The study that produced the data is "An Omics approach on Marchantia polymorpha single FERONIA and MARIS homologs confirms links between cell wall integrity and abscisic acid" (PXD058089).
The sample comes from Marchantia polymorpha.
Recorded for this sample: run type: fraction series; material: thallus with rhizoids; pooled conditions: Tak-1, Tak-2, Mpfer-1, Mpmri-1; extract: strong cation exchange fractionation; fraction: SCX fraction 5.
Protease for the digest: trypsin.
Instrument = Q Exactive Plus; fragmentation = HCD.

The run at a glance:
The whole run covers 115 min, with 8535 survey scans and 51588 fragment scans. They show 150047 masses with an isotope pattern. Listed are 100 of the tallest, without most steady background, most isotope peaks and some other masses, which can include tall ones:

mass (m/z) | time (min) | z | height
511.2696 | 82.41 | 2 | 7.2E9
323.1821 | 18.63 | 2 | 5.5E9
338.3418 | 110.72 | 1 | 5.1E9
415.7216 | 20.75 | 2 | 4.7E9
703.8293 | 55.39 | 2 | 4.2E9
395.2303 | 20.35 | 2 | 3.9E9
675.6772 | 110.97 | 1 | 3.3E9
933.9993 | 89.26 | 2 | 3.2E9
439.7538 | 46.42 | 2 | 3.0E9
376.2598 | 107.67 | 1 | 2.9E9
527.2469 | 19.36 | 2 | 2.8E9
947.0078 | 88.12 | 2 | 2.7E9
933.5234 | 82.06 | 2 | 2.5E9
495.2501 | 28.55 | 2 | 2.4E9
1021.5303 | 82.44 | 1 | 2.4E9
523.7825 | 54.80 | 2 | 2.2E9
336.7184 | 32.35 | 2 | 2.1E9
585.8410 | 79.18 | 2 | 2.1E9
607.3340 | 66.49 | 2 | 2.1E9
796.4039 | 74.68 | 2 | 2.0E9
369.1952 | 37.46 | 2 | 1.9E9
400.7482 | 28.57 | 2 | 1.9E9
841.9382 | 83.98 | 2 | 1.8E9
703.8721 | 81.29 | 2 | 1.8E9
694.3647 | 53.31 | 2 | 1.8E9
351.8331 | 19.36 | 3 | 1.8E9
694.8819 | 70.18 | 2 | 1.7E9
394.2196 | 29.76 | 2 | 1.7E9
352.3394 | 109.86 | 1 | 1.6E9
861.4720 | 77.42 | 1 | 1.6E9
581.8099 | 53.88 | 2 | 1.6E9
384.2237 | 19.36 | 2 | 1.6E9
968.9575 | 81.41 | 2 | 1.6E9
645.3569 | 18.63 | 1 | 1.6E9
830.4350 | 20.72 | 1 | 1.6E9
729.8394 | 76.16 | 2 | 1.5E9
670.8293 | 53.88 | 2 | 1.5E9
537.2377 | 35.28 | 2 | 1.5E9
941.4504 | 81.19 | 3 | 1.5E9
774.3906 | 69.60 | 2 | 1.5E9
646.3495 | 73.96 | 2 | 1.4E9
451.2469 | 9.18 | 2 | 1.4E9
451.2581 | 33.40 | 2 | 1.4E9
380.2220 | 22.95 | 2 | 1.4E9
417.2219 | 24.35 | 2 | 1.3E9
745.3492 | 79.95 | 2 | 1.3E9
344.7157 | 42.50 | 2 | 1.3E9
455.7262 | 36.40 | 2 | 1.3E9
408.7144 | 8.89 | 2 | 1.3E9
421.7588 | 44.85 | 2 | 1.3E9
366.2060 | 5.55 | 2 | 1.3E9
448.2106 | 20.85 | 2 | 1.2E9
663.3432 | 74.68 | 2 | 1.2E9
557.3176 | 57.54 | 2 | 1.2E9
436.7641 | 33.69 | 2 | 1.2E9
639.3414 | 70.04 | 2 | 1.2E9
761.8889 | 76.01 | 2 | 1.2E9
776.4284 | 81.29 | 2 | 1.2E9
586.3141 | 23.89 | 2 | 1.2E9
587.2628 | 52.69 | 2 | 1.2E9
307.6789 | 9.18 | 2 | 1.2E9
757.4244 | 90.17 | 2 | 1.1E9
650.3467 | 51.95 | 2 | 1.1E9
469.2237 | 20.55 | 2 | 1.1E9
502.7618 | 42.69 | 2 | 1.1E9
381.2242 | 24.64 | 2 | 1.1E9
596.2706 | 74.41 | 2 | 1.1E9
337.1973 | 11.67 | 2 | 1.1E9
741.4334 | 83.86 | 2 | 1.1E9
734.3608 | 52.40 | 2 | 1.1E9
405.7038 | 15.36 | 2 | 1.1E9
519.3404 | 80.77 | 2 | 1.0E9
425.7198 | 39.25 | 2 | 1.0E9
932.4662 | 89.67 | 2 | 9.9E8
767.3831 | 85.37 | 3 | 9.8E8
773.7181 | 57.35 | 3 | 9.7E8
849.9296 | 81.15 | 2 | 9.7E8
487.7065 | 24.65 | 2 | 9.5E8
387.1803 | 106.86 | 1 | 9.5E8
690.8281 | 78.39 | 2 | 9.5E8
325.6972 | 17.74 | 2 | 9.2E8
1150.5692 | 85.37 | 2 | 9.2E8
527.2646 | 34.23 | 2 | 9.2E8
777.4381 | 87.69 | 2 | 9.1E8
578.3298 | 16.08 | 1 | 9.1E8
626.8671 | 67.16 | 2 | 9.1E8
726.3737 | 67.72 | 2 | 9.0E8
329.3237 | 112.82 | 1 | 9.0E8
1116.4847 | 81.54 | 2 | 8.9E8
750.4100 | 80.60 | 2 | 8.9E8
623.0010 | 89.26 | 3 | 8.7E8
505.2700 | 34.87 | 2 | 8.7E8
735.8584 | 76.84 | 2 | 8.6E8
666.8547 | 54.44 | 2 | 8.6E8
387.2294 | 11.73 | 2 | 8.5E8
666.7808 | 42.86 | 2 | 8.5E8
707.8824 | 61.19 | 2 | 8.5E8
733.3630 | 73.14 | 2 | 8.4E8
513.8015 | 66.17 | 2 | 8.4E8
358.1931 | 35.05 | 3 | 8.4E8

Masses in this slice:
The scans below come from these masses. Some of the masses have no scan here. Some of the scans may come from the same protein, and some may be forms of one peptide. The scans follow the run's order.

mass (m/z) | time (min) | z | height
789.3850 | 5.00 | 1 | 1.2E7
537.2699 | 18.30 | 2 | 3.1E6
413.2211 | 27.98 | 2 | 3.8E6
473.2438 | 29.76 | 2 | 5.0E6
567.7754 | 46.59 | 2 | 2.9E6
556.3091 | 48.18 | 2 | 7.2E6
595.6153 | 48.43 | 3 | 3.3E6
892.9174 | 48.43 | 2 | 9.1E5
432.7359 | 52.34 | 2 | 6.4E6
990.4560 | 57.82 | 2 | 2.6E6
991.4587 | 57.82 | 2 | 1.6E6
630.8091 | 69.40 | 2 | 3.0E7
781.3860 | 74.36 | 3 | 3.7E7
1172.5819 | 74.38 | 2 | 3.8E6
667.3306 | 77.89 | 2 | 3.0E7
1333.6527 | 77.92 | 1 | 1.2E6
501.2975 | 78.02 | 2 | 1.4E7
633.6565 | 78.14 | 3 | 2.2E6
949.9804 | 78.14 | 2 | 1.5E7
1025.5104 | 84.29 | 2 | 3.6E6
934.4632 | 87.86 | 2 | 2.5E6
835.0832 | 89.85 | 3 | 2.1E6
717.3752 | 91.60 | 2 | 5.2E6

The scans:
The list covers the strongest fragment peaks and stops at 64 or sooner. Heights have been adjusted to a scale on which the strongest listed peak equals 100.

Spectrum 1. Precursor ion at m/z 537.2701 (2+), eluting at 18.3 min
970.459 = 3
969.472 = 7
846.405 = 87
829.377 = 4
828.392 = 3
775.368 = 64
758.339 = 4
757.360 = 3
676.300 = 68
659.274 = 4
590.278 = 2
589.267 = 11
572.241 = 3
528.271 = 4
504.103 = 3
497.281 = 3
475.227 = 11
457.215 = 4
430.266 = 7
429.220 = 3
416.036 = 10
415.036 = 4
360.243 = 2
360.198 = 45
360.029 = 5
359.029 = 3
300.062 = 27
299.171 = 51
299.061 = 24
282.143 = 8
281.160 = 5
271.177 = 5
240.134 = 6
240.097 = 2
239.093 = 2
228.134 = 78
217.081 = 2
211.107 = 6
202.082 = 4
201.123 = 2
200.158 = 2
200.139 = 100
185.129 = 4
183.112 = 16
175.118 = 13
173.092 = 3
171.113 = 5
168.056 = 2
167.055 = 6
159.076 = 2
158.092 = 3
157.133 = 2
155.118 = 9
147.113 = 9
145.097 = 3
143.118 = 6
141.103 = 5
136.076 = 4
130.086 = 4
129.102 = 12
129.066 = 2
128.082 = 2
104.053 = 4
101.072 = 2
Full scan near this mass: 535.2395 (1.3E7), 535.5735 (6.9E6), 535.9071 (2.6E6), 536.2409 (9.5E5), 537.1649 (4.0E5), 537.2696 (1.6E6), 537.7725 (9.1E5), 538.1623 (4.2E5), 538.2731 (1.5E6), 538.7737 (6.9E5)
Sequence: NLAVSNN[+0.9840]GQR
Confidence in the match: 99%
Source protein: glucan endo-1,3-beta-D-glucosidase (AXG93_4295s1550, A0A176WAW5)
Explained peaks: 175.118 = y1 | 360.198 = y3 | 475.227 = y4 | 589.267 = y5 | 676.300 = y6 | 775.368 = y7 | 846.405 = y8 | 228.134 = b2 | 299.171 = b3 | 158.092 = y1-NH3 | 457.215 = y4-H2O | 572.241 = y5-NH3 | 659.274 = y6-NH3 | 757.360 = y7-H2O | 758.339 = y7-NH3 | 828.392 = y8-H2O | 829.377 = y8-NH3 | 211.107 = b2-NH3 | 281.160 = b3-H2O | 282.143 = b3-NH3 | 200.139 = a2 | 271.177 = a3 | 143.118 = internal AV-CO | 157.133 = internal LA-CO | 171.113 = internal AV | 185.129 = internal LA | 202.082 = internal SN | 101.072 = Imm-Q

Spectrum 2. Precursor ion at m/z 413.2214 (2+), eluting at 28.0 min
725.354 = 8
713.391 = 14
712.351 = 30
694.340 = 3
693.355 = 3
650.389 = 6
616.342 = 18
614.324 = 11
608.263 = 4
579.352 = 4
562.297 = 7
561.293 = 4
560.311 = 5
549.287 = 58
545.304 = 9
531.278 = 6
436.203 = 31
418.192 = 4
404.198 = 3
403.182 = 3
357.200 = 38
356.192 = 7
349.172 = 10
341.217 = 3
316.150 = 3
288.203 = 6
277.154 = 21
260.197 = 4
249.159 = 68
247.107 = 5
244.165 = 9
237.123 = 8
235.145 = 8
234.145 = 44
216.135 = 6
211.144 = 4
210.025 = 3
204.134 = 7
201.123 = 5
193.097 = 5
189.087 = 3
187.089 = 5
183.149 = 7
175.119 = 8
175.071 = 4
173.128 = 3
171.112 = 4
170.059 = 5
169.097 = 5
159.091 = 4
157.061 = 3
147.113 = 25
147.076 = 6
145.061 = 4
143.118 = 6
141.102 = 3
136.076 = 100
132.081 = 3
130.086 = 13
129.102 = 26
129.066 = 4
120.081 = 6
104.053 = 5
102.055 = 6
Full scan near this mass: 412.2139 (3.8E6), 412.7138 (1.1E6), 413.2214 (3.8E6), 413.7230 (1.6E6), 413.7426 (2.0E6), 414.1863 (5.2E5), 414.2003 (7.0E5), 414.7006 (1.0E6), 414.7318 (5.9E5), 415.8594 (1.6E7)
Sequence: LYISDSK
Confidence in the match: 99%
Source protein: glutamate formimidoyltransferase (Mp_3g09890, A0AAF6AZ71)
Explained peaks: 147.113 = y1 | 234.145 = y2 | 349.172 = y3 | 436.203 = y4 | 549.287 = y5 | 712.351 = y6 | 277.154 = b2 | 129.102 = y1-H2O | 130.086 = y1-NH3 | 216.135 = y2-H2O | 418.192 = y4-H2O | 531.278 = y5-H2O | 694.340 = y6-H2O | 249.159 = a2 | 173.128 = internal IS-CO | 201.123 = internal IS | 316.150 = internal ISD | 403.182 = internal ISDS | 136.076 = Imm-Y

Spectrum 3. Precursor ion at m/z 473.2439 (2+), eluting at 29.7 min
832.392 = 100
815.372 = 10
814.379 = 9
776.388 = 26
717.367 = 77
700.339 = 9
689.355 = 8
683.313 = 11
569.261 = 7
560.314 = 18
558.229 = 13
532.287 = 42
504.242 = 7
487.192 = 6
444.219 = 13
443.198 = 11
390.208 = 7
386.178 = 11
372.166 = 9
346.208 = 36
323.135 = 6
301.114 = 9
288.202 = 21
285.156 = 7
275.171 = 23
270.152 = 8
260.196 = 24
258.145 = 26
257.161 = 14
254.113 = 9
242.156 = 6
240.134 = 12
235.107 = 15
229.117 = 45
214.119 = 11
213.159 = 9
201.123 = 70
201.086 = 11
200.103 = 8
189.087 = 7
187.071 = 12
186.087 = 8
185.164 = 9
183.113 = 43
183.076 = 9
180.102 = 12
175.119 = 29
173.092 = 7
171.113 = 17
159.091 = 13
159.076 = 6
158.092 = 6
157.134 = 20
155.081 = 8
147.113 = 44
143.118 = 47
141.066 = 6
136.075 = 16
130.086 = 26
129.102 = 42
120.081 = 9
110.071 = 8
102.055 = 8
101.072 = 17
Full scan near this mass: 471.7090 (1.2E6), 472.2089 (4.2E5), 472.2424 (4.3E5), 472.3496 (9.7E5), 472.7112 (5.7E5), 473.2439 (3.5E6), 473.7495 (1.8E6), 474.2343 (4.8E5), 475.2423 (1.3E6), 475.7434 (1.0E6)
Sequence: LDGQWAQK
Confidence in the match: 99%
Source protein: glucan endo-1,3-beta-D-glucosidase (AXG93_4295s1550, A0A176WAW5)
Explained peaks: 147.113 = y1 | 275.171 = y2 | 346.208 = y3 | 532.287 = y4 | 717.367 = y6 | 832.392 = y7 | 229.117 = b2 | 129.102 = y1-H2O | 130.086 = y1-NH3 | 257.161 = y2-H2O | 700.339 = y6-NH3 | 814.379 = y7-H2O | 815.372 = y7-NH3 | 201.123 = a2 | 258.145 = a3 | 158.092 = internal GQ-CO | 186.087 = internal GQ | 200.103 = internal AQ | 301.114 = internal DGQ | 372.166 = internal GQW | 487.192 = internal DGQW | 101.072 = Imm-Q | 159.091 = Imm-W
Likely co-fragmented peptide: GLSEGLQSR [z=2] - 171.113 = b2 | 175.119 = y1 | 390.208 = y3 | 560.314 = y5 | 689.355 = y6 | 776.388 = y7

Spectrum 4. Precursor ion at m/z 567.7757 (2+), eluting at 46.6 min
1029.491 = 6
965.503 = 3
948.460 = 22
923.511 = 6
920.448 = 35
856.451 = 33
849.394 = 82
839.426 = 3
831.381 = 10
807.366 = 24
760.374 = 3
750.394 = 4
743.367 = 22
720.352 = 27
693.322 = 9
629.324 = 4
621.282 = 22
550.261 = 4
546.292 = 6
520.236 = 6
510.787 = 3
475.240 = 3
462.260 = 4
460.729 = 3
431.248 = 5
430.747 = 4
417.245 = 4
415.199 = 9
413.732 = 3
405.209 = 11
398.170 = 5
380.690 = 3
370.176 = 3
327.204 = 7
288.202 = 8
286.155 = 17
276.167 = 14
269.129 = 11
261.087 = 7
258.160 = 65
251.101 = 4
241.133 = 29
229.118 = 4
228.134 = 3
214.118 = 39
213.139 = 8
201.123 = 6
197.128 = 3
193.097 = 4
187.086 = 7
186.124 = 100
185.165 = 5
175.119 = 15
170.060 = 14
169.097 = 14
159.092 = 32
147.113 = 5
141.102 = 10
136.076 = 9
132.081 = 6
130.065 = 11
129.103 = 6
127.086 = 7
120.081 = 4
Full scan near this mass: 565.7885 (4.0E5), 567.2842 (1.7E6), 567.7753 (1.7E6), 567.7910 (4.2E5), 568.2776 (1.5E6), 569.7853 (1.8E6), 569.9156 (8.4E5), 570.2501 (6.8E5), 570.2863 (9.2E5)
Sequence: WVEVTDETR
Confidence in the match: 99%
Source protein: RNA helicase (AXG93_4085s1010, A0A176WHG4)
Explained peaks: 175.119 = y1 | 276.167 = y2 | 405.209 = y3 | 520.236 = y4 | 621.282 = y5 | 720.352 = y6 | 849.394 = y7 | 948.460 = y8 | 286.155 = b2 | 415.199 = b3 | 831.381 = y7-H2O | 258.160 = a2 | 159.092 = Imm-W
Likely co-fragmented peptide: NVLNM[+15.9949]EELR [z=2] - 214.118 = b2 | 288.202 = y2 | 327.204 = b3 | 417.245 = y3 | 546.292 = y4 | 693.322 = y5 | 807.366 = y6 | 920.448 = y7

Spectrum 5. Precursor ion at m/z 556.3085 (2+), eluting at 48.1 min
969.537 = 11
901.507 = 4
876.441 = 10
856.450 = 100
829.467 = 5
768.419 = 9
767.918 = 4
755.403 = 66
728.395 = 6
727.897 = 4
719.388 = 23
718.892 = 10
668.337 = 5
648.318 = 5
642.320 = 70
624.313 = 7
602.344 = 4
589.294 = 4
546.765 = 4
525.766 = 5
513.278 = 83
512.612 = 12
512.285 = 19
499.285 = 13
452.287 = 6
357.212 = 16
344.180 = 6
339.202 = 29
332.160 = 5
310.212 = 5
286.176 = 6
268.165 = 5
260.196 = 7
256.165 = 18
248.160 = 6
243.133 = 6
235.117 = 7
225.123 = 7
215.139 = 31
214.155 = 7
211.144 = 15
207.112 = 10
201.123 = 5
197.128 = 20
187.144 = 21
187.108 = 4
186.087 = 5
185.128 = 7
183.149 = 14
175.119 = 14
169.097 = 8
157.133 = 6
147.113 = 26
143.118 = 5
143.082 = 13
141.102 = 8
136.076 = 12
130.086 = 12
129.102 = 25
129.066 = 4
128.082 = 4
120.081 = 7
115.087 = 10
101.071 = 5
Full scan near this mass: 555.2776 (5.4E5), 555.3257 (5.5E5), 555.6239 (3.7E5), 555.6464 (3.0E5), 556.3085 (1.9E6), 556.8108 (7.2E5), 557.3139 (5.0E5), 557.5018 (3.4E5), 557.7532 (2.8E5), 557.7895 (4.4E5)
Sequence: AAITIEPSGPR
Confidence in the match: 99%
Source protein: RNA helicase (AXG93_4085s1010, A0A176WHG4)
Explained peaks: 175.119 = y1 | 513.278 = y5 | 642.320 = y6 | 755.403 = y7 | 856.450 = y8 | 969.537 = y9 | 143.082 = b2 | 256.165 = b3 | 357.212 = b4 | 624.313 = y6-H2O | 339.202 = b4-H2O | 452.287 = b5-H2O | 115.087 = a2 | 157.133 = internal AI-CO | 185.128 = internal AI | 187.144 = internal IT-CO | 197.128 = internal IT-H2O | 215.139 = internal IT | 225.123 = internal IE-H2O | 243.133 = internal IE | 268.165 = internal AIT-H2O | 286.176 = internal AIT | 344.180 = internal TIE

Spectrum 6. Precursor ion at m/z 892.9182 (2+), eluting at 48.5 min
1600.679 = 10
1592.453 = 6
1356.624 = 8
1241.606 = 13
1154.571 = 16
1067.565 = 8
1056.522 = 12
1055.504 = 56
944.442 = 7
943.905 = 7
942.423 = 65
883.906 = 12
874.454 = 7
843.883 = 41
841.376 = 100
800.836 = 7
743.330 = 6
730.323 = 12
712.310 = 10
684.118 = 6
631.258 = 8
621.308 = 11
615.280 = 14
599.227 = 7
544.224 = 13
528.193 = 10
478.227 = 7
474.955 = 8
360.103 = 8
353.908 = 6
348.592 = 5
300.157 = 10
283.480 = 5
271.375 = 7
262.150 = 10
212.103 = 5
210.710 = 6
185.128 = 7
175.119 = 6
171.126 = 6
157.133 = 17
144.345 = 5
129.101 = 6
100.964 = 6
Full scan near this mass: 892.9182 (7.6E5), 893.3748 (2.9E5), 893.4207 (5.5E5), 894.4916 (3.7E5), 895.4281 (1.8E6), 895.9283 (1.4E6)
Sequence: AIDEDSVLTPEHSESR
Confidence in the match: 99%
Source protein: RNA helicase (AXG93_4085s1010, A0A176WHG4)
Explained peaks: 175.119 = y1 | 262.150 = y2 | 478.227 = y4 | 615.280 = y5 | 841.376 = y7 | 942.423 = y8 | 1055.504 = y9 | 1154.571 = y10 | 1241.606 = y11 | 621.308 = y11²⁺ | 1356.624 = y12 | 743.330 = y13²⁺ | 1600.679 = y14 | 185.128 = b2 | 300.157 = b3 | 544.224 = b5 | 631.258 = b6 | 730.323 = b7 | 944.442 = b9 | 712.310 = b7-H2O | 157.133 = a2 | 883.906 = precursor-H2O²⁺ | 360.103 = internal DED

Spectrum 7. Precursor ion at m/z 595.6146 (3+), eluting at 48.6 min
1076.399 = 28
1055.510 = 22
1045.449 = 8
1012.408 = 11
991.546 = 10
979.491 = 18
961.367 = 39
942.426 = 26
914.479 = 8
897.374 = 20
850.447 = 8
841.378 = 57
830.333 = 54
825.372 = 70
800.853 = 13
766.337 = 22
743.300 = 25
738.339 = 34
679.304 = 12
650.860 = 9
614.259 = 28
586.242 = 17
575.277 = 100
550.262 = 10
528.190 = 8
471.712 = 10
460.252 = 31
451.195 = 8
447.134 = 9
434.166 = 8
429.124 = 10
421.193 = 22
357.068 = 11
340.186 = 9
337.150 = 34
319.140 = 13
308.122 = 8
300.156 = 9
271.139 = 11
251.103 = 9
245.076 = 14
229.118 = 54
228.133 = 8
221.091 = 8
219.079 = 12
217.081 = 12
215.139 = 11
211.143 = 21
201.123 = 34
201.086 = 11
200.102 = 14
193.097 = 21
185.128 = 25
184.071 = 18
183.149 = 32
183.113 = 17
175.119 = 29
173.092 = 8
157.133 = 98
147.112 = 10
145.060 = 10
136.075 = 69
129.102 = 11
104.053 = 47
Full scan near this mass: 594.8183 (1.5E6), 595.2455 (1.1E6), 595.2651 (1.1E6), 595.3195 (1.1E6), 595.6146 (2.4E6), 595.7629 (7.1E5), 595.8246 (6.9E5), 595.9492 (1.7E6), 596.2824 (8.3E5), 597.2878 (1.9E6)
The same neutral mass as scan 6, at another charge and at about the same time. Recurring here: scan 6's b2, b3, y1, y7, y8 and y9.
Sequence: AIDEDSVLTPEHSESR
Confidence in the match: 90%
Source protein: RNA helicase (AXG93_4085s1010, A0A176WHG4)
Explained peaks: 175.119 = y1 | 841.378 = y7 | 421.193 = y7²⁺ | 942.426 = y8 | 471.712 = y8²⁺ | 1055.510 = y9 | 800.853 = y14²⁺ | 185.128 = b2 | 300.156 = b3 | 157.133 = a2 | 447.134 = internal DEDS | 451.195 = internal PEHS

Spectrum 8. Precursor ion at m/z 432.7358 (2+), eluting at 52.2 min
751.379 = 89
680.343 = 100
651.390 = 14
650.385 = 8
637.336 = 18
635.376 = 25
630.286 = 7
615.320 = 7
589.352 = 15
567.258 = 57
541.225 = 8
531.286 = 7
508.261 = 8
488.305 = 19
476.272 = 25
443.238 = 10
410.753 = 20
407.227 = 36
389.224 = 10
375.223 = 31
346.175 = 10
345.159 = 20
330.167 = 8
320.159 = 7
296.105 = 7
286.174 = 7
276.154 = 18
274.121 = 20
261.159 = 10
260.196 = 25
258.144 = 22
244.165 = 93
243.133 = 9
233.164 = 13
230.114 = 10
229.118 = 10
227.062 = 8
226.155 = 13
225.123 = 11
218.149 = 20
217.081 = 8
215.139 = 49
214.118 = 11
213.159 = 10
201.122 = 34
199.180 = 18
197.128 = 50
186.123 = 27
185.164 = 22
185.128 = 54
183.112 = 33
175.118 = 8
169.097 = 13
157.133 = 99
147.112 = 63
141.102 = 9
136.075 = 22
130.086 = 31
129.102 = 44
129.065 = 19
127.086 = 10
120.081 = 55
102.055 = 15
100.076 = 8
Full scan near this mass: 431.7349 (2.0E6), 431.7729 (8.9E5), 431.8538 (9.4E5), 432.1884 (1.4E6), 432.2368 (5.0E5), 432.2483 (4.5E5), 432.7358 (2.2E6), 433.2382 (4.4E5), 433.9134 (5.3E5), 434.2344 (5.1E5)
Sequence: LAIC[+57.0215]YPK
Confidence in the match: 99%
Source protein: glucan endo-1,3-beta-D-glucosidase (AXG93_4295s1550, A0A176WAW5)
Explained peaks: 147.112 = y1 | 244.165 = y2 | 407.227 = y3 | 567.258 = y4 | 680.343 = y5 | 751.379 = y6 | 185.128 = b2 | 129.102 = y1-H2O | 130.086 = y1-NH3 | 226.155 = y2-H2O | 157.133 = a2 | 274.121 = internal IC[+57.0215] | 345.159 = internal AIC[+57.0215] | 136.075 = Imm-Y

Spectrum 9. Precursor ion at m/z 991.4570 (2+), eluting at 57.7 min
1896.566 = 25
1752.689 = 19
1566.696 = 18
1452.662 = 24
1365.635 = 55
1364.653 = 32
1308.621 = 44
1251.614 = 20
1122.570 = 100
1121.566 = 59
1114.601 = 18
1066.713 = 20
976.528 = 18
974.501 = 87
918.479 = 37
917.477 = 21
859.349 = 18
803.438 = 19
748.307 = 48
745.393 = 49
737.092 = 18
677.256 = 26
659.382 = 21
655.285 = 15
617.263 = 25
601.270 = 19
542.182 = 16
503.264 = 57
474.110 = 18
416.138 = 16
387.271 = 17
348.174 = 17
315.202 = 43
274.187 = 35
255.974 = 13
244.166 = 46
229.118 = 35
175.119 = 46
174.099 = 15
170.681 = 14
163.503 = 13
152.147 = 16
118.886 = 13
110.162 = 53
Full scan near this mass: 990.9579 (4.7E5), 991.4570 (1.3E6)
Sequence: IDADGGSGGEFGGGGSGGSAIVR isolated at M+2
Confidence in the match: 90%
Source protein: Uncharacterized protein (AXG93_496s1300, A0A176VPM0)
Explained peaks: 175.119 = y1 | 274.187 = y2 | 387.271 = y3 | 659.382 = y7 | 803.438 = y9 | 917.477 = y11 | 974.501 = y12 | 1121.566 = y13 | 1364.653 = y16 | 229.118 = b2 | 859.349 = b10 | 918.479 = y11 M+1 | 1122.570 = y13 M+1

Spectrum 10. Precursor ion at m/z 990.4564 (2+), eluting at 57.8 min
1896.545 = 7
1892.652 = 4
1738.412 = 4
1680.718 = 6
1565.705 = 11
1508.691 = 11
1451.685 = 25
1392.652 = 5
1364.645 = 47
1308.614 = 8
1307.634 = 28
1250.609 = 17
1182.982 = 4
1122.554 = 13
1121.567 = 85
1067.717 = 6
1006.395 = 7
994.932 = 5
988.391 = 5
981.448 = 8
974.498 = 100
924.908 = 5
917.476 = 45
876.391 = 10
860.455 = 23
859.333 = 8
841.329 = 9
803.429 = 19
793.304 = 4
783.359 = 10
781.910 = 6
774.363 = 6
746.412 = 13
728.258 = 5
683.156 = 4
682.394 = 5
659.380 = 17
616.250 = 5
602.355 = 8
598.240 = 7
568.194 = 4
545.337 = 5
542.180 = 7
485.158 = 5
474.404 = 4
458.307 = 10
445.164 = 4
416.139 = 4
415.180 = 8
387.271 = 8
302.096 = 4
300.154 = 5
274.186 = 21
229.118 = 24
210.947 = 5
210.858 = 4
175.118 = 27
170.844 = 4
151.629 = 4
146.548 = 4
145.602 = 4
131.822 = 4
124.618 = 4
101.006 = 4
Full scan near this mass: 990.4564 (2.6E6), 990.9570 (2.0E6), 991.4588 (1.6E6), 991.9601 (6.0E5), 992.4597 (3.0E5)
Sequence: IDADGGSGGEFGGGGSGGSAIVR
Confidence in the match: 99%
Source protein: Uncharacterized protein (AXG93_496s1300, A0A176VPM0)
Explained peaks: 175.118 = y1 | 274.186 = y2 | 387.271 = y3 | 458.307 = y4 | 545.337 = y5 | 602.355 = y6 | 659.380 = y7 | 746.412 = y8 | 803.429 = y9 | 860.455 = y10 | 917.476 = y11 | 974.498 = y12 | 1121.567 = y13 | 1250.609 = y14 | 1307.634 = y15 | 1364.645 = y16 | 1451.685 = y17 | 1508.691 = y18 | 1565.705 = y19 | 783.359 = y19²⁺ | 876.391 = y21²⁺ | 229.118 = b2 | 300.154 = b3 | 415.180 = b4 | 616.250 = b7 | 859.333 = b10 | 1006.395 = b11 | 774.363 = y19-H2O²⁺ | 924.908 = y22-H2O²⁺ | 598.240 = b7-H2O | 841.329 = b10-H2O | 988.391 = b11-H2O | 981.448 = precursor-H2O²⁺ | 302.096 = internal DAD

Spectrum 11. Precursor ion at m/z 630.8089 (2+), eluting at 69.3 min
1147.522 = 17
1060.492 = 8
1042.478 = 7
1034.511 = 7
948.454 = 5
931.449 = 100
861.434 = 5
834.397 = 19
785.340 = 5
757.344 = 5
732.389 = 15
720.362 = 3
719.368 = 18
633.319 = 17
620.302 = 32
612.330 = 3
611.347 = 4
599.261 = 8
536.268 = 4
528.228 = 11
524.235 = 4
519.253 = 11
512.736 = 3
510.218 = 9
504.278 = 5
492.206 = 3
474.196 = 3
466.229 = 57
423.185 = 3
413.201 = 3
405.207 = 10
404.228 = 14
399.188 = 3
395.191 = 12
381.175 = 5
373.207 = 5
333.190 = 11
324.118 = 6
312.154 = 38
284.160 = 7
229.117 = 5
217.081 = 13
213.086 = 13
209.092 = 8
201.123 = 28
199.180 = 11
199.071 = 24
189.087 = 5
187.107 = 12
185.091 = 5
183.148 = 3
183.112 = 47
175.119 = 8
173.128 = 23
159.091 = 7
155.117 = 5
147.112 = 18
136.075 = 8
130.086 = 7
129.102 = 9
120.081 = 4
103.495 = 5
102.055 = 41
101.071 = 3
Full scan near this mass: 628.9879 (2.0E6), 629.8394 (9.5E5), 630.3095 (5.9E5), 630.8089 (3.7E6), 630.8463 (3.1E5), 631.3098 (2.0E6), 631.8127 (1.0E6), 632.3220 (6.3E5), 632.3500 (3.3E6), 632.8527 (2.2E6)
Sequence: LSEPDVTDAWK
Confidence in the match: 99%
Source protein: glucan endo-1,3-beta-D-glucosidase (AXG93_4295s1550, A0A176WAW5)
Explained peaks: 147.112 = y1 | 333.190 = y2 | 404.228 = y3 | 519.253 = y4 | 620.302 = y5 | 719.368 = y6 | 834.397 = y7 | 931.449 = y8 | 466.229 = y8²⁺ | 1060.492 = y9 | 1147.522 = y10 | 201.123 = b2 | 129.102 = y1-H2O | 130.086 = y1-NH3 | 1042.478 = y9-H2O | 183.112 = b2-H2O | 312.154 = b3-H2O | 524.235 = b5-H2O | 173.128 = a2 | 185.091 = internal PD-CO | 189.087 = internal SE-CO | 199.071 = internal SE-H2O | 213.086 = internal PD | 217.081 = internal SE | 413.201 = internal PDVT | 474.196 = internal TDAW | 528.228 = internal PDVTD | 599.261 = internal PDVTDA | 102.055 = Imm-E | 159.091 = Imm-W

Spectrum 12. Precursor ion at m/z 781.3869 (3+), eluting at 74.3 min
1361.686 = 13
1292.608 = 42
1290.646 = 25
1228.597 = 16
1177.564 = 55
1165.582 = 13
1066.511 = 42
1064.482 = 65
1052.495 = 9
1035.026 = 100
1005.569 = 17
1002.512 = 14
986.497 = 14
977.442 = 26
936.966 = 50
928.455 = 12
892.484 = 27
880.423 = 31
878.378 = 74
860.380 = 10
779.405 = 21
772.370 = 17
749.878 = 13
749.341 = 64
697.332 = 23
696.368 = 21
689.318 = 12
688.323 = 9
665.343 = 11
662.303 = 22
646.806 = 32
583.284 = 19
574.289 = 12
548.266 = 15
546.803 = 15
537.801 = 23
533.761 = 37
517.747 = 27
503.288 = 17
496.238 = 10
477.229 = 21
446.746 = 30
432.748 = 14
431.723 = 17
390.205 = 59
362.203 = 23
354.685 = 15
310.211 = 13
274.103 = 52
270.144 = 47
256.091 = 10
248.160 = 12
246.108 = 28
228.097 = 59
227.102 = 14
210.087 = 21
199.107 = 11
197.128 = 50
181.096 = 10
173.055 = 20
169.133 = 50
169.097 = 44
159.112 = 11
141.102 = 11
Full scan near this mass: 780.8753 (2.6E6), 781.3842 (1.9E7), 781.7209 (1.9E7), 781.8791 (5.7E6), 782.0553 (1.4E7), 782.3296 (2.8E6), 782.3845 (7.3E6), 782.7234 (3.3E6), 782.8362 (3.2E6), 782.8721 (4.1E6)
Sequence: DGTPVISSSHAILSVESNADNTK
Confidence in the match: 99%
Source protein: glucan endo-1,3-beta-D-glucosidase (AXG93_4295s1550, A0A176WAW5)
Explained peaks: 248.160 = y2 | 362.203 = y3 | 477.229 = y4 | 548.266 = y5 | 662.303 = y6 | 749.341 = y7 | 878.378 = y8 | 977.442 = y9 | 1064.482 = y10 | 1177.564 = y11 | 1290.646 = y12 | 1361.686 = y13 | 749.878 = y14²⁺ | 880.423 = y17²⁺ | 936.966 = y18²⁺ | 986.497 = y19²⁺ | 1035.026 = y20²⁺ | 173.055 = b2 | 274.103 = b3 | 1052.495 = b11 | 1165.582 = b12 | 928.455 = y18-NH3²⁺ | 256.091 = b3-H2O | 517.747 = b11-H2O²⁺ | 574.289 = b12-H2O²⁺ | 246.108 = a3 | 169.133 = internal PV-CO | 181.096 = internal TP-H2O | 197.128 = internal PV | 199.107 = internal TP | 310.211 = internal PVI

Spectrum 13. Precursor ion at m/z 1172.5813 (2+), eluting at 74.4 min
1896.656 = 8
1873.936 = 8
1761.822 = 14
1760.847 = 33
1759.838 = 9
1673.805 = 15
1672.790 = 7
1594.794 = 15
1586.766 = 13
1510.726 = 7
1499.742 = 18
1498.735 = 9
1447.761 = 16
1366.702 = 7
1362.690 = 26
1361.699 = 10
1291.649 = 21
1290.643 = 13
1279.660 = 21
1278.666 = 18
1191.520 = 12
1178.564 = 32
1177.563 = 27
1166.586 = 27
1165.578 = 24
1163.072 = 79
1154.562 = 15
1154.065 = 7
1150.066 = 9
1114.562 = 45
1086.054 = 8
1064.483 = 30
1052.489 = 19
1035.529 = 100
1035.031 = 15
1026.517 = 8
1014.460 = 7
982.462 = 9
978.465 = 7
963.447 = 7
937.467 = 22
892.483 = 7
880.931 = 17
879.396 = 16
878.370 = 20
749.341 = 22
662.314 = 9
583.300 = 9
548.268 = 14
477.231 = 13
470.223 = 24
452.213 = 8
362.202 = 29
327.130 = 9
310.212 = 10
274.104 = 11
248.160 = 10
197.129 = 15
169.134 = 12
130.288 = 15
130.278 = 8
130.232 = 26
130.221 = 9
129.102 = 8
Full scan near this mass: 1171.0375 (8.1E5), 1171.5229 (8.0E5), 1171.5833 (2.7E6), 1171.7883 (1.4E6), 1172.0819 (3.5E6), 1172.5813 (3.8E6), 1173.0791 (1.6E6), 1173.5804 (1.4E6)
Sequence: DGTPVISSSHAILSVESNADNTK isolated at M+2
Confidence in the match: 99%
Source protein: glucan endo-1,3-beta-D-glucosidase (AXG93_4295s1550, A0A176WAW5)
Explained peaks: 248.160 = y2 | 362.202 = y3 | 477.231 = y4 | 548.268 = y5 | 662.314 = y6 | 749.341 = y7 | 878.370 = y8 | 1064.483 = y10 | 1177.563 = y11 | 1290.643 = y12 | 1361.699 = y13 | 1498.735 = y14 | 1672.790 = y16 | 1759.838 = y17 | 1035.031 = y20²⁺ | 274.104 = b3 | 470.223 = b5 | 583.300 = b6 | 1052.489 = b11 | 1165.578 = b12 | 1278.666 = b13 | 129.102 = y1-H2O | 1026.517 = y20-NH3²⁺ | 452.213 = b5-H2O | 963.447 = b10-H2O | 982.462 = b20-NH3²⁺ | 1163.072 = precursor-NH3²⁺ | 169.134 = internal PV-CO | 197.129 = internal PV | 310.212 = internal PVI | 1035.529 = y20²⁺ M+1 | 1166.586 = b12 M+1 | 1178.564 = y11 M+1 | 1279.660 = b13 M+1 | 1291.649 = y12 M+1 | 1499.742 = y14 M+1 | 1673.805 = y16 M+1 | 1760.847 = y17 M+1

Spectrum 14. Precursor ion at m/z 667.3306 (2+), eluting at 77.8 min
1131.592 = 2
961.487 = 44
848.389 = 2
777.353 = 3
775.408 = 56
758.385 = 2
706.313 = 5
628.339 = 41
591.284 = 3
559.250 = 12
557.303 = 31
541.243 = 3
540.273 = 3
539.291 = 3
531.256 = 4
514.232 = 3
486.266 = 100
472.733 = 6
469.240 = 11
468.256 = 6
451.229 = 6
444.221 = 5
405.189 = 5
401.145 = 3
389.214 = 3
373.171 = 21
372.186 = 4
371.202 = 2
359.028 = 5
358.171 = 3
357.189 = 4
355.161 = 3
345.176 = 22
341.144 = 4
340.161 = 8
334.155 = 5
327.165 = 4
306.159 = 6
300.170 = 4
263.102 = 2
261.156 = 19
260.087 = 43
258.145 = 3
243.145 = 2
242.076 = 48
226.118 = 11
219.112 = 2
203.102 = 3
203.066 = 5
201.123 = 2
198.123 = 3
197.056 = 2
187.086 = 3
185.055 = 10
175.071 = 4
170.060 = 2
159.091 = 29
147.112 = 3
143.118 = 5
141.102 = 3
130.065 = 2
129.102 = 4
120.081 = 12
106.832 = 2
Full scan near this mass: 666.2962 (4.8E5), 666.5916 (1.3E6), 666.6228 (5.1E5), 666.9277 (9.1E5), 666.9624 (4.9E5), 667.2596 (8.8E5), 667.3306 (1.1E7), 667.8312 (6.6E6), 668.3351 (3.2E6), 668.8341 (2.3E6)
Sequence: DSGLWFAAPQNK
Confidence in the match: 99%
Source protein: glucan endo-1,3-beta-D-glucosidase (AXG93_4295s1550, A0A176WAW5)
Explained peaks: 147.112 = y1 | 261.156 = y2 | 389.214 = y3 | 486.266 = y4 | 557.303 = y5 | 628.339 = y6 | 775.408 = y7 | 961.487 = y8 | 1131.592 = y10 | 203.066 = b2 | 260.087 = b3 | 373.171 = b4 | 559.250 = b5 | 706.313 = b6 | 777.353 = b7 | 848.389 = b8 | 129.102 = y1-H2O | 243.145 = y2-H2O | 371.202 = y3-H2O | 372.186 = y3-NH3 | 468.256 = y4-H2O | 469.240 = y4-NH3 | 540.273 = y5-NH3 | 306.159 = y6-NH3²⁺ | 758.385 = y7-NH3 | 472.733 = y8-NH3²⁺ | 185.055 = b2-H2O | 242.076 = b3-H2O | 355.161 = b4-H2O | 541.243 = b5-H2O | 175.071 = a2 | 345.176 = a4 | 531.256 = a5 | 198.123 = internal PQ-CO | 219.112 = internal FA | 226.118 = internal PQ | 258.145 = internal SGL | 300.170 = internal LW | 334.155 = internal WF | 340.161 = internal PQN | 357.189 = internal GLW | 405.189 = internal WFA | 444.221 = internal SGLW | 120.081 = Imm-F | 159.091 = Imm-W

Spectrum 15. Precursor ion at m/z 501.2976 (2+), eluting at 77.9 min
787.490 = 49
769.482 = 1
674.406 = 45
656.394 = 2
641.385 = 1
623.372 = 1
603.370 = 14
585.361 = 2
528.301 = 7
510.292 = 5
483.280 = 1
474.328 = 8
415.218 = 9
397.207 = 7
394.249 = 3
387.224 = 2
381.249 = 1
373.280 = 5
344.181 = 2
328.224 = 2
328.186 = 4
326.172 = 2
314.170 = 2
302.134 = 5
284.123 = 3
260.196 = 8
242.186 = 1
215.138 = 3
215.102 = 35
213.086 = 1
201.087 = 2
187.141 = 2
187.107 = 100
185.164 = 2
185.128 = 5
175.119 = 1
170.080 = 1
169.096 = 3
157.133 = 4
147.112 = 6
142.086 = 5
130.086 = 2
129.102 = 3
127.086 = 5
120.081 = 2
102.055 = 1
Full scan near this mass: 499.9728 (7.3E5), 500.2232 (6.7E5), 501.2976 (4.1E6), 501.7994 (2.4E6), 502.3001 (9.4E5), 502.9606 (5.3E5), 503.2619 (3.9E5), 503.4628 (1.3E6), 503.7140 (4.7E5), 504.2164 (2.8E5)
Sequence: DVIAETLLK
Confidence in the match: 99%
Source protein: 1-acyl-sn-glycerol-3-phosphate acyltransferase (AXG93_203s1040, A0A176VIR7)
Explained peaks: 147.112 = y1 | 260.196 = y2 | 373.280 = y3 | 474.328 = y4 | 603.370 = y5 | 674.406 = y6 | 787.490 = y7 | 394.249 = y7²⁺ | 215.102 = b2 | 328.186 = b3 | 129.102 = y1-H2O | 130.086 = y1-NH3 | 242.186 = y2-H2O | 585.361 = y5-H2O | 656.394 = y6-H2O | 769.482 = y7-H2O | 187.107 = a2 | 157.133 = internal IA-CO | 185.128 = internal IA | 201.087 = internal AE | 215.138 = internal TL | 284.123 = internal AET-H2O | 302.134 = internal AET | 314.170 = internal IAE | 326.172 = internal ETL-H2O | 328.224 = internal TLL | 344.181 = internal ETL | 415.218 = internal IAET | 102.055 = Imm-E

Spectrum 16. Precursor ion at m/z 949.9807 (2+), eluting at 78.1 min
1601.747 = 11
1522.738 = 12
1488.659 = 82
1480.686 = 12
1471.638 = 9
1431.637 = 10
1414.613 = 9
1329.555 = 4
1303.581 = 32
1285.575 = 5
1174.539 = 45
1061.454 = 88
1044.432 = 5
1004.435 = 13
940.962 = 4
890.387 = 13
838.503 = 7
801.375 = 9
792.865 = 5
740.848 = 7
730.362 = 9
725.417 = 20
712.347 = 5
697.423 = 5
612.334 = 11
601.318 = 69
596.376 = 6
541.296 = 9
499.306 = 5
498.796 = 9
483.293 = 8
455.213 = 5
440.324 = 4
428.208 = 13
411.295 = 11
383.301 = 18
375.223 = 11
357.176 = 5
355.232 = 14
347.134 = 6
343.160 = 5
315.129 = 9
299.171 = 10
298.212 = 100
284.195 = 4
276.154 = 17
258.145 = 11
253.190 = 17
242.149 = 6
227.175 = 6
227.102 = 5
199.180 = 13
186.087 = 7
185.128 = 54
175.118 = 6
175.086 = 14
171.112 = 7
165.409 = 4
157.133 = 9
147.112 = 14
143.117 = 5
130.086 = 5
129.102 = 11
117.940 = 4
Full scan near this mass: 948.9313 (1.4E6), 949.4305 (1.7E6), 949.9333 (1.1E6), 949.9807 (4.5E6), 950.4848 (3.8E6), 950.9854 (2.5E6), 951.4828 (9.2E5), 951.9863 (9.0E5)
Sequence: LALIGQEIGNC[+57.0215]EPEVEK
Confidence in the match: 99%
Source protein: glucan endo-1,3-beta-D-glucosidase (AXG93_4295s1550, A0A176WAW5)
Explained peaks: 147.112 = y1 | 276.154 = y2 | 375.223 = y3 | 601.318 = y5 | 730.362 = y6 | 890.387 = y7 | 1004.435 = y8 | 1061.454 = y9 | 1174.539 = y10 | 1303.581 = y11 | 1431.637 = y12 | 1488.659 = y13 | 1601.747 = y14 | 801.375 = y14²⁺ | 185.128 = b2 | 298.212 = b3 | 411.295 = b4 | 596.376 = b6 | 725.417 = b7 | 838.503 = b8 | 129.102 = y1-H2O | 130.086 = y1-NH3 | 258.145 = y2-H2O | 712.347 = y6-H2O | 1044.432 = y9-NH3 | 1285.575 = y11-H2O | 1414.613 = y12-NH3 | 1471.638 = y13-NH3 | 792.865 = y14-NH3²⁺ | 157.133 = a2 | 383.301 = a4 | 697.423 = a7 | 143.117 = internal IG-CO | 171.112 = internal IG | 186.087 = internal GQ | 199.180 = internal LI-CO | 227.102 = internal EP | 227.175 = internal LI | 284.195 = internal LIG | 299.171 = internal IGQ | 315.129 = internal GQE | 355.232 = internal ALIG | 455.213 = internal EPEV

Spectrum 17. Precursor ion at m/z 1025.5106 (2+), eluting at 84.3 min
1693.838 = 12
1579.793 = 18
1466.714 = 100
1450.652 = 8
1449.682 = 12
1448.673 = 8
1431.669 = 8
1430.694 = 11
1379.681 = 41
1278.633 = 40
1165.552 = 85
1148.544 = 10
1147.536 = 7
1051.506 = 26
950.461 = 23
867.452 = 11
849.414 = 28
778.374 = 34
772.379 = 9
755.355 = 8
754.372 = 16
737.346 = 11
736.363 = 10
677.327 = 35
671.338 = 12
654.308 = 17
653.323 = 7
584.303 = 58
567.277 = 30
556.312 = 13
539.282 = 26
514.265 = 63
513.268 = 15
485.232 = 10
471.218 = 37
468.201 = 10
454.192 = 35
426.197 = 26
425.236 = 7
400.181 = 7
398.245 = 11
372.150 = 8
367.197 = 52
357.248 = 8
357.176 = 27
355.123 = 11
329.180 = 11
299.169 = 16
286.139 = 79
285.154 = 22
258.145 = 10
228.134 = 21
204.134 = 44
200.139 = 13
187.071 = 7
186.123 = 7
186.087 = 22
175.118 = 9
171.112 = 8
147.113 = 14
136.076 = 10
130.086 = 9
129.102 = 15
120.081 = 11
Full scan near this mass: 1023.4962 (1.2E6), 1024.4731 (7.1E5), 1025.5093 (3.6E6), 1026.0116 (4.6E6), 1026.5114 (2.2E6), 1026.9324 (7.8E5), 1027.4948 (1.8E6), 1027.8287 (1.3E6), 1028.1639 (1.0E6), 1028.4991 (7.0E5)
Sequence: ADVANLSTINTTATYFYGK
Confidence in the match: 99%
Source protein: glucan endo-1,3-beta-D-glucosidase (AXG93_4295s1550, A0A176WAW5)
Explained peaks: 147.113 = y1 | 204.134 = y2 | 367.197 = y3 | 514.265 = y4 | 677.327 = y5 | 778.374 = y6 | 849.414 = y7 | 950.461 = y8 | 1051.506 = y9 | 1165.552 = y10 | 1278.633 = y11 | 1379.681 = y12 | 1466.714 = y13 | 1579.793 = y14 | 1693.838 = y15 | 187.071 = b2 | 286.139 = b3 | 357.176 = b4 | 471.218 = b5 | 584.303 = b6 | 671.338 = b7 | 772.379 = b8 | 129.102 = y1-H2O | 130.086 = y1-NH3 | 186.123 = y2-H2O | 1147.536 = y10-H2O | 1449.682 = y13-NH3 | 454.192 = b5-NH3 | 567.277 = b6-NH3 | 653.323 = b7-H2O | 654.308 = b7-NH3 | 754.372 = b8-H2O | 755.355 = b8-NH3 | 867.452 = b9-H2O | 258.145 = a3 | 329.180 = a4 | 556.312 = a6 | 171.112 = internal VA | 186.087 = internal AN | 200.139 = internal NL-CO | 228.134 = internal NL | 285.154 = internal VAN | 299.169 = internal ANL | 400.181 = internal DVAN | 120.081 = Imm-F | 136.076 = Imm-Y | 1148.544 = y10-H2O M+1

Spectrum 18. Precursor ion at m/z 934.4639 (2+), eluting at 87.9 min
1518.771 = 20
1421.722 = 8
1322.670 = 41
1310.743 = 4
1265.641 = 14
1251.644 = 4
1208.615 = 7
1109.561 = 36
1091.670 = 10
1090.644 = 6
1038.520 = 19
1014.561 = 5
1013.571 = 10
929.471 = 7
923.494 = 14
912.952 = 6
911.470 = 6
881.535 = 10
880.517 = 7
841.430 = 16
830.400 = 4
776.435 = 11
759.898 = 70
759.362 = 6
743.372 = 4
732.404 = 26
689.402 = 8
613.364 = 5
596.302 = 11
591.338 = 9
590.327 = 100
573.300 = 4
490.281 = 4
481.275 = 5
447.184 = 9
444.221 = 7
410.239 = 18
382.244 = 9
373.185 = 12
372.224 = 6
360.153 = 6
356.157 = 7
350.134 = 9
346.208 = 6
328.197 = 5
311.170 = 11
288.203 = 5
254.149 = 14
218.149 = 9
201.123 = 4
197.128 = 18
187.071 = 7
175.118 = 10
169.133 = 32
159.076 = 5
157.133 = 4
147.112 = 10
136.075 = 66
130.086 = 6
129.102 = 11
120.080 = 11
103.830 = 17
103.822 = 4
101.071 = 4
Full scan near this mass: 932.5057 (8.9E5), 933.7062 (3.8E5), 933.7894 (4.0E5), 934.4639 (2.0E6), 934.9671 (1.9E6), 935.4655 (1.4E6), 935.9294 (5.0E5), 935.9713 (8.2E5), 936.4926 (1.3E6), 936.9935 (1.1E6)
Sequence: DAYPVGGVADFSVPFQAK
Confidence in the match: 99%
Source protein: glucan endo-1,3-beta-D-glucosidase (AXG93_4295s1550, A0A176WAW5)
Explained peaks: 147.112 = y1 | 218.149 = y2 | 346.208 = y3 | 590.327 = y5 | 689.402 = y6 | 776.435 = y7 | 923.494 = y8 | 1038.520 = y9 | 1109.561 = y10 | 1208.615 = y11 | 1265.641 = y12 | 1322.670 = y13 | 1421.722 = y14 | 759.898 = y15²⁺ | 841.430 = y16²⁺ | 187.071 = b2 | 350.134 = b3 | 447.184 = b4 | 759.362 = b8 | 830.400 = b9 | 129.102 = y1-H2O | 130.086 = y1-NH3 | 201.123 = y2-NH3 | 328.197 = y3-H2O | 573.300 = y5-NH3 | 596.302 = y11-NH3²⁺ | 159.076 = a2 | 169.133 = internal PV-CO | 197.128 = internal PV | 254.149 = internal PVG | 311.170 = internal PVGG | 373.185 = internal PFQ | 410.239 = internal PVGGV | 444.221 = internal PFQA | 481.275 = internal PVGGVA | 101.071 = Imm-Q | 120.080 = Imm-F | 136.075 = Imm-Y

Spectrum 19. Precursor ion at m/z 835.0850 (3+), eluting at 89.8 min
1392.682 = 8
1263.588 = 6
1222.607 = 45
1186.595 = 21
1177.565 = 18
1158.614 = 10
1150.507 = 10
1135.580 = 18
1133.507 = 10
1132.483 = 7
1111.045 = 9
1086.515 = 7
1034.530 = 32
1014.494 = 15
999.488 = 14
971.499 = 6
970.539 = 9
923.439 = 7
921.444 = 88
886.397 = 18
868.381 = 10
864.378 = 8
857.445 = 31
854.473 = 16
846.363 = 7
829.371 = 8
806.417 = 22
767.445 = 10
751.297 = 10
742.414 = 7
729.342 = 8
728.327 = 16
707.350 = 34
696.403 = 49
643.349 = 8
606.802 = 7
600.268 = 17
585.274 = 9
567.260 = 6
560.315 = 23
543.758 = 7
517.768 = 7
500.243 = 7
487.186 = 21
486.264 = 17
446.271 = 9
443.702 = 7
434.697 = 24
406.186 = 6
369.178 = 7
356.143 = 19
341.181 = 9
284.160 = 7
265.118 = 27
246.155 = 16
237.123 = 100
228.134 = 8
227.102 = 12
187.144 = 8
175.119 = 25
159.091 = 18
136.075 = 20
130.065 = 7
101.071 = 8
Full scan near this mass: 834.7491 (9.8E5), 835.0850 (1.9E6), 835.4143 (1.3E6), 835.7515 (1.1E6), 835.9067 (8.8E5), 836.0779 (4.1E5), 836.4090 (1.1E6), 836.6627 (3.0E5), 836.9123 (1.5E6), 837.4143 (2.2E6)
Sequence: VQLNNDQTWLIYC[+57.0215]SAPLPVDR isolated at M+1
Confidence in the match: 80%
Source protein: glucan endo-1,3-beta-D-glucosidase (AXG93_4295s1550, A0A176WAW5), if the peptide is right
Explained peaks: 175.119 = y1 | 486.264 = y4 | 696.403 = y6 | 767.445 = y7 | 854.473 = y8 | 1014.494 = y9 | 1177.565 = y10 | 228.134 = b2 | 101.071 = Imm-Q | 136.075 = Imm-Y | 159.091 = Imm-W

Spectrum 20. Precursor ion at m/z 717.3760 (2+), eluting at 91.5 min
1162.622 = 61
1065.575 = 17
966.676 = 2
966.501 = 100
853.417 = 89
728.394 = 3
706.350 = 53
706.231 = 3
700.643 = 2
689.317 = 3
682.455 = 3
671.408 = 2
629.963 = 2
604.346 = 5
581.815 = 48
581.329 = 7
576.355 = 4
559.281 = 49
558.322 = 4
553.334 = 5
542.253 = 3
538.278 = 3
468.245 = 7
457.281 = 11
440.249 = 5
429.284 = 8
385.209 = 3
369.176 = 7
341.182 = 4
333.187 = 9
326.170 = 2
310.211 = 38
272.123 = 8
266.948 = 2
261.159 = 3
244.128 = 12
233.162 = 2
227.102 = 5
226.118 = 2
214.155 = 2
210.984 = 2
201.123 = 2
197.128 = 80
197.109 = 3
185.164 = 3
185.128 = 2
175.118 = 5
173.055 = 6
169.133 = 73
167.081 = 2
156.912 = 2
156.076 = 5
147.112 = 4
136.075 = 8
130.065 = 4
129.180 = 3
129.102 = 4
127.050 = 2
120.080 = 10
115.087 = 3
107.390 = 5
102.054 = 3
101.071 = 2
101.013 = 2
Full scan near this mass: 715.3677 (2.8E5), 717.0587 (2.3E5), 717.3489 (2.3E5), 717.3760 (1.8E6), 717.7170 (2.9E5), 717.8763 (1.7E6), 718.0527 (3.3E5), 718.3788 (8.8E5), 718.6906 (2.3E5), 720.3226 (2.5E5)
Sequence: N[+0.9840]GVPVLFFPEGTR
Confidence in the match: 98%
Source protein: 1-acyl-sn-glycerol-3-phosphate acyltransferase (AXG93_203s1040, A0A176VIR7)
Explained peaks: 175.118 = y1 | 333.187 = y3 | 559.281 = y5 | 706.350 = y6 | 853.417 = y7 | 966.501 = y8 | 1065.575 = y9 | 1162.622 = y10 | 581.815 = y10²⁺ | 173.055 = b2 | 272.123 = b3 | 369.176 = b4 | 468.245 = b5 | 581.329 = b6 | 728.394 = b7 | 542.253 = y5-NH3 | 689.317 = y6-NH3 | 244.128 = a3 | 341.182 = a4 | 440.249 = a5 | 553.334 = a6 | 169.133 = internal VP-CO | 197.128 = internal VP | 227.102 = internal PE | 233.162 = internal LF-CO | 261.159 = internal LF | 310.211 = internal PVL | 457.281 = internal PVLF | 604.346 = internal PVLFF | 102.054 = Imm-E | 120.080 = Imm-F

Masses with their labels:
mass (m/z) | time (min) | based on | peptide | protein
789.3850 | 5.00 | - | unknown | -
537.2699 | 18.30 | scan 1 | NLAVSNN[+0.9840]GQR | glucan endo-1,3-beta-D-glucosidase (A0A176WAW5)
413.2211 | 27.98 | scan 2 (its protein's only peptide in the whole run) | LYISDSK | glutamate formimidoyltransferase (A0AAF6AZ71) (rests on one peptide)
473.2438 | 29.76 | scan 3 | LDGQWAQK | glucan endo-1,3-beta-D-glucosidase (A0A176WAW5)
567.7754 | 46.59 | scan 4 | WVEVTDETR | RNA helicase (A0A176WHG4)
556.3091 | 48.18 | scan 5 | AAITIEPSGPR | RNA helicase (A0A176WHG4)
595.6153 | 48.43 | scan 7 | AIDEDSVLTPEHSESR | RNA helicase (A0A176WHG4)
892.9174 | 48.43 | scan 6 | AIDEDSVLTPEHSESR | RNA helicase (A0A176WHG4)
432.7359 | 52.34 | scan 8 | LAIC[+57.0215]YPK | glucan endo-1,3-beta-D-glucosidase (A0A176WAW5)
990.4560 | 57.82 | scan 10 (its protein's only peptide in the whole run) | IDADGGSGGEFGGGGSGGSAIVR | Uncharacterized protein (A0A176VPM0) (rests on one peptide)
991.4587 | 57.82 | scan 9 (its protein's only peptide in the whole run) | IDADGGSGGEFGGGGSGGSAIVR isolated at M+2 | Uncharacterized protein (A0A176VPM0) (rests on one peptide)
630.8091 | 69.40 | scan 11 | LSEPDVTDAWK | glucan endo-1,3-beta-D-glucosidase (A0A176WAW5)
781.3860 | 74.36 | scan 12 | DGTPVISSSHAILSVESNADNTK | glucan endo-1,3-beta-D-glucosidase (A0A176WAW5)
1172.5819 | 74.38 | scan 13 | DGTPVISSSHAILSVESNADNTK isolated at M+2 | glucan endo-1,3-beta-D-glucosidase (A0A176WAW5)
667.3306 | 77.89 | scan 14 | DSGLWFAAPQNK | glucan endo-1,3-beta-D-glucosidase (A0A176WAW5)
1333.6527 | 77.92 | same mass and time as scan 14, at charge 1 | DSGLWFAAPQNK | glucan endo-1,3-beta-D-glucosidase (A0A176WAW5)
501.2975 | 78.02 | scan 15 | DVIAETLLK | 1-acyl-sn-glycerol-3-phosphate acyltransferase (A0A176VIR7)
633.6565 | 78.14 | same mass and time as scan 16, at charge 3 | LALIGQEIGNC[+57.0215]EPEVEK | glucan endo-1,3-beta-D-glucosidase (A0A176WAW5)
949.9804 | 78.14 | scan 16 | LALIGQEIGNC[+57.0215]EPEVEK | glucan endo-1,3-beta-D-glucosidase (A0A176WAW5)
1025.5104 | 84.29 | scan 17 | ADVANLSTINTTATYFYGK | glucan endo-1,3-beta-D-glucosidase (A0A176WAW5)
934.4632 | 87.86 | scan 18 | DAYPVGGVADFSVPFQAK | glucan endo-1,3-beta-D-glucosidase (A0A176WAW5)
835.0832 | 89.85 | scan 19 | VQLNNDQTWLIYC[+57.0215]SAPLPVDR isolated at M+1 (uncertain) | glucan endo-1,3-beta-D-glucosidase (A0A176WAW5), if the peptide is right
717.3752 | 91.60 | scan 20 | N[+0.9840]GVPVLFFPEGTR | 1-acyl-sn-glycerol-3-phosphate acyltransferase (A0A176VIR7)

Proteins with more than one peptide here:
- Scans 1, 3, 8, 11, 12, 13, 14, 16, 17 and 18: 9 peptides of glucan endo-1,3-beta-D-glucosidase (AXG93_4295s1550, A0A176WAW5). These scans cover residues 196-202, 266-288, 312-321, 349-366, 449-467, 475-491, 560-567, 689-700 and 736-746 of its 788 residues. Scan 19 may belong here too.
- Scans 4, 5, 6 and 7: 3 peptides of RNA helicase (AXG93_4085s1010, A0A176WHG4). These scans cover residues 100-110, 355-370 and 441-449 of its 627 residues.
- Scans 15 and 20: 2 peptides of 1-acyl-sn-glycerol-3-phosphate acyltransferase (AXG93_203s1040, A0A176VIR7). These scans cover residues 293-305 and 376-384 of its 391 residues.